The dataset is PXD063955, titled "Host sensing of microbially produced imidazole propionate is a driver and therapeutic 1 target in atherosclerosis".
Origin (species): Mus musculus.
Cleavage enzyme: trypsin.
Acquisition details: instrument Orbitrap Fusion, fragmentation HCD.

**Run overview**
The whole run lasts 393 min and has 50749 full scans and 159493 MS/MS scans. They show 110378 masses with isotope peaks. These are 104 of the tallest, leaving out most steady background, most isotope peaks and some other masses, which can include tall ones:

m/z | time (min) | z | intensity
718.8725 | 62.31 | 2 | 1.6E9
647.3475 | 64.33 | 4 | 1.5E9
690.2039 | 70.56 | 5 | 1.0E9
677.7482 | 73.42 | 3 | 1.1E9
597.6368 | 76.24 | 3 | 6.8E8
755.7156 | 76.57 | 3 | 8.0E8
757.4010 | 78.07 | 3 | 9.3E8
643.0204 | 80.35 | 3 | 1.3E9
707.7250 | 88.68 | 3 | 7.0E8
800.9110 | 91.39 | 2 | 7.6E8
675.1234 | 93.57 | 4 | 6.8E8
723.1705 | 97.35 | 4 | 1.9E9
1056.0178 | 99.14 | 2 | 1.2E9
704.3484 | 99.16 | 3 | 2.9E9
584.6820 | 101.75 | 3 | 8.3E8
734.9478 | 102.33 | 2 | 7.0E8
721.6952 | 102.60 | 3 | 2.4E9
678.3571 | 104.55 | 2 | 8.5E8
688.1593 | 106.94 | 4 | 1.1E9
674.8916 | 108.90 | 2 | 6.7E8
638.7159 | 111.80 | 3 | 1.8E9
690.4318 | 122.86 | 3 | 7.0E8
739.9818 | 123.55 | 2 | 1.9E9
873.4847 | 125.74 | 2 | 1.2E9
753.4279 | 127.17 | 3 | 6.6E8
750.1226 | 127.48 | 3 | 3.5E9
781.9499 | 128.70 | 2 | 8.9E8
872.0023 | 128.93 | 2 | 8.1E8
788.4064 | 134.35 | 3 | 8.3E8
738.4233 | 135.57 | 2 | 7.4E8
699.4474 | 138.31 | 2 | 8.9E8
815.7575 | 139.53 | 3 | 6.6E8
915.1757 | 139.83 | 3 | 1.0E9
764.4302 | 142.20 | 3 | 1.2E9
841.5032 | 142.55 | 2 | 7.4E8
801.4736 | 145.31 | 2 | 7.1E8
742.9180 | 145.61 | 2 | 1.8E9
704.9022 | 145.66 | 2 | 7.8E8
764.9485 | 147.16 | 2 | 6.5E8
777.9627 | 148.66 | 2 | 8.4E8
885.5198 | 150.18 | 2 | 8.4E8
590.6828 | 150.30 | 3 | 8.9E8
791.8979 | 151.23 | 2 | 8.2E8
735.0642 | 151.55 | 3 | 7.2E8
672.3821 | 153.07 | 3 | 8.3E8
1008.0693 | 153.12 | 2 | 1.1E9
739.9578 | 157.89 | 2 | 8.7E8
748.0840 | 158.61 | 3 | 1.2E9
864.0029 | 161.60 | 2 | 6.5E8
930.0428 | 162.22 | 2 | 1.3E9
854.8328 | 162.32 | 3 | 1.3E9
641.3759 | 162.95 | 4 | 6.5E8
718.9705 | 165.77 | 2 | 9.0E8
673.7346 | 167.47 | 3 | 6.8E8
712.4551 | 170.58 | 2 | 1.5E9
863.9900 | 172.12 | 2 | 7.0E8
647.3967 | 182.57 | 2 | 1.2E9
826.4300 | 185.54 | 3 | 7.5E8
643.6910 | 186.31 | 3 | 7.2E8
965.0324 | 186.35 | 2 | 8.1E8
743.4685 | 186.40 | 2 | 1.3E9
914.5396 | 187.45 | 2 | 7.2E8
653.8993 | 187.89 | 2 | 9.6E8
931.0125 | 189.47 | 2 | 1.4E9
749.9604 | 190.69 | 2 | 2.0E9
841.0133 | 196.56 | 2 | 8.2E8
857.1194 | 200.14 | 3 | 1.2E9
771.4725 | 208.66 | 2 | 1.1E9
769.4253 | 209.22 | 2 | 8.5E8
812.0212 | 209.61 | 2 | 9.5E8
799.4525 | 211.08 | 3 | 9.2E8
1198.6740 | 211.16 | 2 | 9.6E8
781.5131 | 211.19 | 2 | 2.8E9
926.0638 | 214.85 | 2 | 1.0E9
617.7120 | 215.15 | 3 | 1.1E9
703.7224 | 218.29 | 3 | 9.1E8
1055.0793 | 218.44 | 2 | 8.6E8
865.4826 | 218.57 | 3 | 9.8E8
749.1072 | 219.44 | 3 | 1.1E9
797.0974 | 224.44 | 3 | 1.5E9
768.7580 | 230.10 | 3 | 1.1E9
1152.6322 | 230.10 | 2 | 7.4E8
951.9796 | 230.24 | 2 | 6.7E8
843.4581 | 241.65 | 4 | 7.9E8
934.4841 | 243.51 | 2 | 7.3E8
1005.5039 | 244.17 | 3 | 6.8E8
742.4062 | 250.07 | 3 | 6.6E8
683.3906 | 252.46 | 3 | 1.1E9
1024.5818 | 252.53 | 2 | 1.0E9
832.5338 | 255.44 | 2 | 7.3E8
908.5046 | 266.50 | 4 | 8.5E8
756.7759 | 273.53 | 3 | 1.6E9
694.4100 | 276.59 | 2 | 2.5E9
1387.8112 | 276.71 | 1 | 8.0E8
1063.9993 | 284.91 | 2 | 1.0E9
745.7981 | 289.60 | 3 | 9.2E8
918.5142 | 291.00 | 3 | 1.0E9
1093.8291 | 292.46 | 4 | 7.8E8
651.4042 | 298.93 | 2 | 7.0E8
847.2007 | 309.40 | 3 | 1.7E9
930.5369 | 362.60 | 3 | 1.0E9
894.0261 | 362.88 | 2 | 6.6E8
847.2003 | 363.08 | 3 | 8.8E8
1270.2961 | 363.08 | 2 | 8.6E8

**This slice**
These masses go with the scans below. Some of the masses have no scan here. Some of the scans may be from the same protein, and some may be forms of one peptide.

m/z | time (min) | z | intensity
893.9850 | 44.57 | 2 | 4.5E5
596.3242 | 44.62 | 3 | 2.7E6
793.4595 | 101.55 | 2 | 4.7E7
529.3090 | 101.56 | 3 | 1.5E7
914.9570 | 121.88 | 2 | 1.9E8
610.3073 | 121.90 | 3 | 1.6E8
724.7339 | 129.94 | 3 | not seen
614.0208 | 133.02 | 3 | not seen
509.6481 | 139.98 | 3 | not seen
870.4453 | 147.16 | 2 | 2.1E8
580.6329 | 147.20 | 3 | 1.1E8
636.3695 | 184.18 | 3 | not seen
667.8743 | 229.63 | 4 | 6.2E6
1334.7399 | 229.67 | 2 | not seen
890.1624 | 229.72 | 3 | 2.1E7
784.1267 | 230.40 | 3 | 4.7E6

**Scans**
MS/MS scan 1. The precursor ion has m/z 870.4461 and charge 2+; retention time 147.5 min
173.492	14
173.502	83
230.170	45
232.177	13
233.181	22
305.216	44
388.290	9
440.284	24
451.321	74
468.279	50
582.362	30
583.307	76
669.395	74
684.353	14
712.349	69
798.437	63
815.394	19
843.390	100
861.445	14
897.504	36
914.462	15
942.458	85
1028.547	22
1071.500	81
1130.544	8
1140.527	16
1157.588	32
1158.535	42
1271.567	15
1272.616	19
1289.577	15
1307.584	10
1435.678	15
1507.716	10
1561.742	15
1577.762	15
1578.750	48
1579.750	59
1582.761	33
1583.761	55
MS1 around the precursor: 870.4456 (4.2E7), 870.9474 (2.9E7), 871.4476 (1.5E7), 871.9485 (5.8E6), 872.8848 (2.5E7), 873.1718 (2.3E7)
Top hit: (+304.21)-YDEMVESMK(+304.21) 0.99
Marked peaks:
mz,ion
451.321,y1
582.362,y2
669.395,y3
798.437,y4
897.504,y5
1028.547,y6
1157.588,y7
1272.616,y8
468.279,b1
583.307,b2
712.349,b3
843.390,b4
942.458,b5
1071.500,b6
1158.535,b7
1289.577,b8
1140.527,b7-H2O
1271.567,b8-H2O
440.284,a1
684.353,a3
815.394,a4
914.462,a5
1130.544,a7
861.445,prec-H2O^2
305.216,cleaved tag

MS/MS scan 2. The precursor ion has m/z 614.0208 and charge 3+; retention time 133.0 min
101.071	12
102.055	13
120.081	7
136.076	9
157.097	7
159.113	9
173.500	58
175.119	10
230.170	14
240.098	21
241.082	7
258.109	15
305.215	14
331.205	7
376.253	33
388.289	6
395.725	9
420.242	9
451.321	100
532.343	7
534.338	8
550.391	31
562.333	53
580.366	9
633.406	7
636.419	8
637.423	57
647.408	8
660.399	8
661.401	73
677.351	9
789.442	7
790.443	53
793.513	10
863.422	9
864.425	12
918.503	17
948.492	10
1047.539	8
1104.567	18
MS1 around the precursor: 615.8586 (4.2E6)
Top hit: (+304.21)-AWVEQEGVSVK(+304.21) 0.99
Marked peaks:
mz,ion
451.321,y1
550.391,y2
637.423,y3
793.513,y5
376.253,b1
562.333,b2
661.401,b3
790.443,b4
918.503,b5
1047.539,b6
1104.567,b7
534.338,a2
633.406,a3
157.097,int(GV)
240.098,int(EQ-H2O)
258.109,int(EQ)
101.071,Q immonium
102.055,E immonium
305.215,cleaved tag

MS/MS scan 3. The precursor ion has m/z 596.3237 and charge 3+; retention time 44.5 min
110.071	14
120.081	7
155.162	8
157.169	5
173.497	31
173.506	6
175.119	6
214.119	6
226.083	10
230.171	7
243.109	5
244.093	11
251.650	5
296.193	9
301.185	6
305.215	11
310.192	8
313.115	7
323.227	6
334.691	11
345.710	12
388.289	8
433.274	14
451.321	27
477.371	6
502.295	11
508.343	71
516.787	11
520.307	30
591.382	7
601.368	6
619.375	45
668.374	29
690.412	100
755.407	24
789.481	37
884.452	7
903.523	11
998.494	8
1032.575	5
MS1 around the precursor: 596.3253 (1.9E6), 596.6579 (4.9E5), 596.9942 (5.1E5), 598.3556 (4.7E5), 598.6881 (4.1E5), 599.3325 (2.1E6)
Top hit: (+304.21)-QSVAVNESC(+57.02)GK(+304.21) 0.99
Marked peaks:
mz,ion
451.321,y1
508.343,y2
668.374,y3
334.691,y3^2
755.407,y4
884.452,y5
998.494,y6
433.274,b1
520.307,b2
619.375,b3
690.412,b4
789.481,b5
903.523,b6
1032.575,b7
502.295,b2-H2O
601.368,b3-H2O
591.382,a3
214.119,int(VN)
226.083,int(NE-H2O)
244.093,int(NE)
305.215,cleaved tag

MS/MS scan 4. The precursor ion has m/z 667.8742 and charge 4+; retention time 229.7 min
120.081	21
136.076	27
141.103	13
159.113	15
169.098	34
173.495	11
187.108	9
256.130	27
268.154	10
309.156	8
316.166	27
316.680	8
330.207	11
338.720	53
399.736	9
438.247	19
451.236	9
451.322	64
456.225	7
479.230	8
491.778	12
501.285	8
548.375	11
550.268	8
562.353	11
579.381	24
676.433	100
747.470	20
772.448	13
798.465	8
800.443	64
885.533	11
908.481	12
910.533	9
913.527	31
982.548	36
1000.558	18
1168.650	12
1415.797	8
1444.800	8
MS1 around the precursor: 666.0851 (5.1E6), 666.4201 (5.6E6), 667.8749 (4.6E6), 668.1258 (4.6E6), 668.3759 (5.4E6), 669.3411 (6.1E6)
Top hit: (+42.01)-AAPRPPPAISVSVSAPAFYAPQK(+304.21) 0.99
Marked peaks:
mz,ion
451.322,y1
579.381,y2
676.433,y3
338.720,y3^2
747.470,y4
910.533,y5
438.247,b4
268.154,b5^2
316.680,b6^2
800.443,b8
913.527,b9
1000.558,b10
562.353,y2-NH3
330.207,y3-NH3^2
982.548,b10-H2O
491.778,b10-H2O^2
1168.650,b12-H2O
772.448,a8
885.533,a9
141.103,int(AP-CO)
159.113,int(SV-CO)
169.098,int(AP)
187.108,int(SV)
256.130,int(SAP)
316.166,int(PAF)
479.230,int(PAFY)
550.268,int(PAFYA)
120.081,F immonium
136.076,Y immonium

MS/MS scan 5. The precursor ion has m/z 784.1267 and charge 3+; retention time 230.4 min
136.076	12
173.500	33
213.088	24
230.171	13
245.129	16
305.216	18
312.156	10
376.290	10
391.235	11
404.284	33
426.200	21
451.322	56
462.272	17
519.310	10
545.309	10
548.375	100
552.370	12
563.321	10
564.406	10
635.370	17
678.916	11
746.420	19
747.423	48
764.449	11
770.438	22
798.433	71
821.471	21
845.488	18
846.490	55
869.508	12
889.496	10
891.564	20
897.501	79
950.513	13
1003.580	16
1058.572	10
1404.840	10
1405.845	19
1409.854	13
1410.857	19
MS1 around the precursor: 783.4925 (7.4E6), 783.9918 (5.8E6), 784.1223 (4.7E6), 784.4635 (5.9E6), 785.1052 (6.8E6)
Top hit: (+304.21)-VSSGYVPPPVATPFVPK(+304.21) 0.99
Marked peaks:
mz,ion
451.322,y1
548.375,y2
891.564,y5
678.916,y10^2
404.284,b1
635.370,b4
798.433,b5
897.501,b6
376.290,a1
770.438,a5
869.508,a6
245.129,int(PF)
391.235,int(VPPP)
462.272,int(PPPVA)
563.321,int(PPPVAT)
136.076,Y immonium
305.216,cleaved tag

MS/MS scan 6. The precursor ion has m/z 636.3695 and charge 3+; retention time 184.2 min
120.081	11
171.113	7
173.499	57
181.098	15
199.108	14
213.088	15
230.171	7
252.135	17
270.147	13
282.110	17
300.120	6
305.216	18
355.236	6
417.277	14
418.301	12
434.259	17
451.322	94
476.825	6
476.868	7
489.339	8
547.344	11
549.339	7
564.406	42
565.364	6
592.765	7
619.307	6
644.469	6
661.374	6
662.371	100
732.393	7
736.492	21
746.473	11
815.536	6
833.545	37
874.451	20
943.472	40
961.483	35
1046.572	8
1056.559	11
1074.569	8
Top hit: (+304.21)-EIDPDSIPTAIK(+304.21) 0.99
Marked peaks:
mz,ion
451.322,y1
564.406,y2
736.492,y4
833.545,y5
417.277,y5^2
434.259,b1
547.344,b2
662.371,b3
874.451,b5
961.483,b6
1074.569,b7
815.536,y5-H2O
943.472,b6-H2O
1056.559,b7-H2O
1046.572,a7
171.113,int(PT-CO)
181.098,int(PT-H2O)
199.108,int(PT)
213.088,int(DP)
252.135,int(PTA-H2O)
270.147,int(PTA)
282.110,int(PDS-H2O)
300.120,int(PDS)
305.216,cleaved tag

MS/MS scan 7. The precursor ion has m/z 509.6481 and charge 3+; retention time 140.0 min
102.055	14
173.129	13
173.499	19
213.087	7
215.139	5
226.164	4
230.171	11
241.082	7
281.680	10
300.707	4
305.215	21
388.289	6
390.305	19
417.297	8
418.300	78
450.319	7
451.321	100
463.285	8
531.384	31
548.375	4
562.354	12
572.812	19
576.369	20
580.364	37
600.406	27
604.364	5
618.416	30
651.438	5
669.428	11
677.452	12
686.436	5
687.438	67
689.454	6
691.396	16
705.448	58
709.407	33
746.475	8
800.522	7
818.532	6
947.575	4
Top hit: (+304.21)-IISSIEQ(+0.98)K(+304.21) 0.99
Marked peaks:
mz,ion
451.321,y1
226.164,y1^2
580.364,y2
709.407,y3
418.300,b1
531.384,b2
618.416,b3
705.448,b4
818.532,b5
947.575,b6
562.354,y2-H2O
691.396,y3-H2O
600.406,b3-H2O
687.438,b4-H2O
800.522,b5-H2O
390.305,a1
677.452,a4
102.055,E immonium
305.215,cleaved tag

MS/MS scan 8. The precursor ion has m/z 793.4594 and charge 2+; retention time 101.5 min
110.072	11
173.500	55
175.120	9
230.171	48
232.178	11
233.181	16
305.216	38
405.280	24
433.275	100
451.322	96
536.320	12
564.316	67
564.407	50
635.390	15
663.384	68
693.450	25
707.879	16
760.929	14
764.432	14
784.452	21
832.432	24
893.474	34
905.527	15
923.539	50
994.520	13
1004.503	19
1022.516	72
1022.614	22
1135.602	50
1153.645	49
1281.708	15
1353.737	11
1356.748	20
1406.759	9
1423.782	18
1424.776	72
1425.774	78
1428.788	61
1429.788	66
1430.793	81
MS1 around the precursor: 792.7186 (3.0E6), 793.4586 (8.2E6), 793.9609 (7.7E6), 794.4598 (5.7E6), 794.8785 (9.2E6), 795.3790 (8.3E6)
Top hit: (+304.21)-QMVETELK(+304.21) 0.99
Marked peaks:
mz,ion
451.322,y1
564.407,y2
693.450,y3
923.539,y5
1022.614,y6
1153.645,y7
433.275,b1
564.316,b2
663.384,b3
893.474,b5
1022.516,b6
1135.602,b7
905.527,y5-H2O
1004.503,b6-H2O
405.280,a1
536.320,a2
635.390,a3
994.520,a6
784.452,prec-H2O^2
305.216,cleaved tag

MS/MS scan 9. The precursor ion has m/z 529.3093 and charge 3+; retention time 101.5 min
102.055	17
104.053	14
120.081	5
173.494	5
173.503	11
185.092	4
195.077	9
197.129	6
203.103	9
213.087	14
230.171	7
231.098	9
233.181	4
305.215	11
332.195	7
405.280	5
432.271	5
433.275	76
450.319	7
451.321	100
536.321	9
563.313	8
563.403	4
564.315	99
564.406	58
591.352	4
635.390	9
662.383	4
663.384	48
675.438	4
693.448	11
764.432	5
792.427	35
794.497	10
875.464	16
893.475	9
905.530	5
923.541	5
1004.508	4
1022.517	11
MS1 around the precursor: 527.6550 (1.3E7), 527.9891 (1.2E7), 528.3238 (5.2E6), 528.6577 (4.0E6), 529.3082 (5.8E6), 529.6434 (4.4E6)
The same neutral mass as scan 8, at another charge and at about the same time. The peaks in common include scan 8's b2, b3, b5, b6, y1, y2, y3 and y5.
Top hit: (+304.21)-QMVETELK(+304.21) 0.99
Marked peaks:
mz,ion
451.321,y1
564.406,y2
693.448,y3
794.497,y4
923.541,y5
433.275,b1
564.315,b2
663.384,b3
792.427,b4
893.475,b5
1022.517,b6
675.438,y3-H2O
905.530,y5-H2O
875.464,b5-H2O
1004.508,b6-H2O
405.280,a1
536.321,a2
635.390,a3
764.432,a4
203.103,int(ET-CO)
213.087,int(ET-H2O)
231.098,int(ET)
102.055,E immonium
104.053,M immonium
305.215,cleaved tag

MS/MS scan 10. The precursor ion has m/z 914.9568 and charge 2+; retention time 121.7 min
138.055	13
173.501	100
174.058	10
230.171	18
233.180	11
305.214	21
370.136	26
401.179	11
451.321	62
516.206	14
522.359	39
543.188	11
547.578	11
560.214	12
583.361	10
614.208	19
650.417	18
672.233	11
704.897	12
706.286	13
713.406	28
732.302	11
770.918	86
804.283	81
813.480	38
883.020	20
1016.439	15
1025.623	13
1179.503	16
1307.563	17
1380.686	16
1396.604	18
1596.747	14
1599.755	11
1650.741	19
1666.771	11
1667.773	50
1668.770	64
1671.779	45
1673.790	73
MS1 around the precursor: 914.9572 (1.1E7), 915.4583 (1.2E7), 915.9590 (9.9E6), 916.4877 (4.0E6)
Top hit: (+42.01)-MDDREDLVYQAK(+304.21) 0.99
Marked peaks:
mz,ion
451.321,y1
522.359,y2
650.417,y3
813.480,y4
1025.623,y6
713.406,y9^2
770.918,y10^2
174.058,b1
560.214,b4
804.283,b6
1016.439,b8
1179.503,b9
1307.563,b10
704.897,y9-NH3^2
543.188,b4-NH3
672.233,b5-NH3
401.179,int(DRE)
516.206,int(DDRE)
305.214,cleaved tag

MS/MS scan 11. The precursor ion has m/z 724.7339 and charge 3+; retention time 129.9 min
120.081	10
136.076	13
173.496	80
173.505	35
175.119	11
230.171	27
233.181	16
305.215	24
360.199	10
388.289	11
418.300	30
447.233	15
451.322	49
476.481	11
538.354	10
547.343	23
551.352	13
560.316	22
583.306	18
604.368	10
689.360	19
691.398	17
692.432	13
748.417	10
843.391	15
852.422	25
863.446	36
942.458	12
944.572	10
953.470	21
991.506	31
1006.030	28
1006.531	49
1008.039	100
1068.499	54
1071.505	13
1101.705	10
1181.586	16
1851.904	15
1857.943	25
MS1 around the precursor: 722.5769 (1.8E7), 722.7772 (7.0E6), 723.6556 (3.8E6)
Compared with scan 1, the neutral mass is about 432.30 Da heavier. Shared peaks include scan 1's b2, b4, b5, b6 and y1. Moved by the same mass: that scan's y3 to 1101.705 (y4 here).
Top hit: (+304.21)-YDEMVESMK(+304.21)K(+304.21) 0.99
Marked peaks:
mz,ion
451.322,y1
1101.705,y4
551.352,y4^2
583.306,b2
843.391,b4
942.458,b5
1071.505,b6
136.076,Y immonium
305.215,cleaved tag

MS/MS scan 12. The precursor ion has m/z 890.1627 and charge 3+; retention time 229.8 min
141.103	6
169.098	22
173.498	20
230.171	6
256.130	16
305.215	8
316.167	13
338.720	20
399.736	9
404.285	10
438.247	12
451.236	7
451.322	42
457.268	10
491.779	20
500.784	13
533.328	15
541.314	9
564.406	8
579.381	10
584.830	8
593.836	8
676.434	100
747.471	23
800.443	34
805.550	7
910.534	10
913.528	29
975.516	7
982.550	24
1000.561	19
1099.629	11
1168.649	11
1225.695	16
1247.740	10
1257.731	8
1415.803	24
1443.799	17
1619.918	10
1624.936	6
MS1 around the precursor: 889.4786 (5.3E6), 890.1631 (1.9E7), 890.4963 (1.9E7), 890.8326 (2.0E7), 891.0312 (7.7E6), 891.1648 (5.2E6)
Same neutral mass as scan 4, at another charge and at about the same time. The peaks in common include that scan's b9, b10, y1, y2, y3, y3^2, y4 and y5.
Top hit: (+42.01)-AAPRPPPAISVSVSAPAFYAPQK(+304.21) 0.99
Marked peaks:
mz,ion
451.322,y1
579.381,y2
676.434,y3
338.720,y3^2
747.471,y4
910.534,y5
1225.695,y8
438.247,b4
800.443,b8
913.528,b9
457.268,b9^2
1000.561,b10
500.784,b10^2
1099.629,b11
593.836,b12^2
1443.799,b15
982.550,b10-H2O
491.779,b10-H2O^2
541.314,b11-H2O^2
1168.649,b12-H2O
584.830,b12-H2O^2
1415.803,a15
141.103,int(AP-CO)
169.098,int(AP)
256.130,int(SAP)
316.167,int(PAF)
305.215,cleaved tag

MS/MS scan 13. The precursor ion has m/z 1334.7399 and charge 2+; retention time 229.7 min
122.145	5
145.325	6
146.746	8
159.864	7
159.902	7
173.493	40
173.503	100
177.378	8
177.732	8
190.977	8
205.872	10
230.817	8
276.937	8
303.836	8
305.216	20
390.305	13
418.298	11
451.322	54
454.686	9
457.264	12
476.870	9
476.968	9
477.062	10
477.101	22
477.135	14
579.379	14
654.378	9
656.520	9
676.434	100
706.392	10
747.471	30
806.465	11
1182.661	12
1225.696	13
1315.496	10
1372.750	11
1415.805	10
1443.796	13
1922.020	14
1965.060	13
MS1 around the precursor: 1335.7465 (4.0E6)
The same neutral mass as scan 12, at another charge and at about the same time. Recurring here: scan 12's b15, y1, y2, y3, y4 and y8.
Top hit: (+42.01)-AAPRPPPAISVSVSAPAFYAPQK(+304.21) 0.90
Marked peaks:
mz,ion
451.322,y1
579.379,y2
676.434,y3
747.471,y4
1225.696,y8
1372.750,b14
1443.796,b15
1922.020,b19
1415.805,a15
305.216,cleaved tag

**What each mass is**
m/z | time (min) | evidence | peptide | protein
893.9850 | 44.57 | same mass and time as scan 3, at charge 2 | (+304.21)-QSVAVNESC(+57.02)GK(+304.21) | Zyx
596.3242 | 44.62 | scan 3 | (+304.21)-QSVAVNESC(+57.02)GK(+304.21) | Zyx
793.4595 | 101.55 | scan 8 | (+304.21)-QMVETELK(+304.21) | Ywhae
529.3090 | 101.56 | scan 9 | (+304.21)-QMVETELK(+304.21) | Ywhae
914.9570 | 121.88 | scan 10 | (+42.01)-MDDREDLVYQAK(+304.21) | Ywhae
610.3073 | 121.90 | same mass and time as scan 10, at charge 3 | (+42.01)-MDDREDLVYQAK(+304.21) | Ywhae
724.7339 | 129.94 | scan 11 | (+304.21)-YDEMVESMK(+304.21)K(+304.21) | Ywhae
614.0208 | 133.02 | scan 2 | (+304.21)-AWVEQEGVSVK(+304.21) | Anxa8
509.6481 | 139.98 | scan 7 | (+304.21)-IISSIEQ(+0.98)K(+304.21) | Ywhae
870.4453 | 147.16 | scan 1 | (+304.21)-YDEMVESMK(+304.21) | Ywhae
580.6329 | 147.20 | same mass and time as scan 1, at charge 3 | (+304.21)-YDEMVESMK(+304.21) | Ywhae
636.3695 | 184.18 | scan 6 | (+304.21)-EIDPDSIPTAIK(+304.21) | Rsrc1
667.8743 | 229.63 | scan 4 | (+42.01)-AAPRPPPAISVSVSAPAFYAPQK(+304.21) | Zyx
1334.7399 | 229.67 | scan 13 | (+42.01)-AAPRPPPAISVSVSAPAFYAPQK(+304.21) | Zyx
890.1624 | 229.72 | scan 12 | (+42.01)-AAPRPPPAISVSVSAPAFYAPQK(+304.21) | Zyx
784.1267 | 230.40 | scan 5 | (+304.21)-VSSGYVPPPVATPFVPK(+304.21) | Zyx

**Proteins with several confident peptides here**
- Scans 1, 7, 8, 9, 10 and 11: 5 peptides of 14-3-3 protein epsilon (Ywhae, P62259). These scans cover residues 1-12, 20-29, 62-69 and 87-94 of its 255 residues.
- Scans 3, 4, 5, 12 and 13: 3 peptides of Zyxin (Zyx, Q62523). These scans cover residues 2-24, 169-185 and 368-378 of its 564 residues.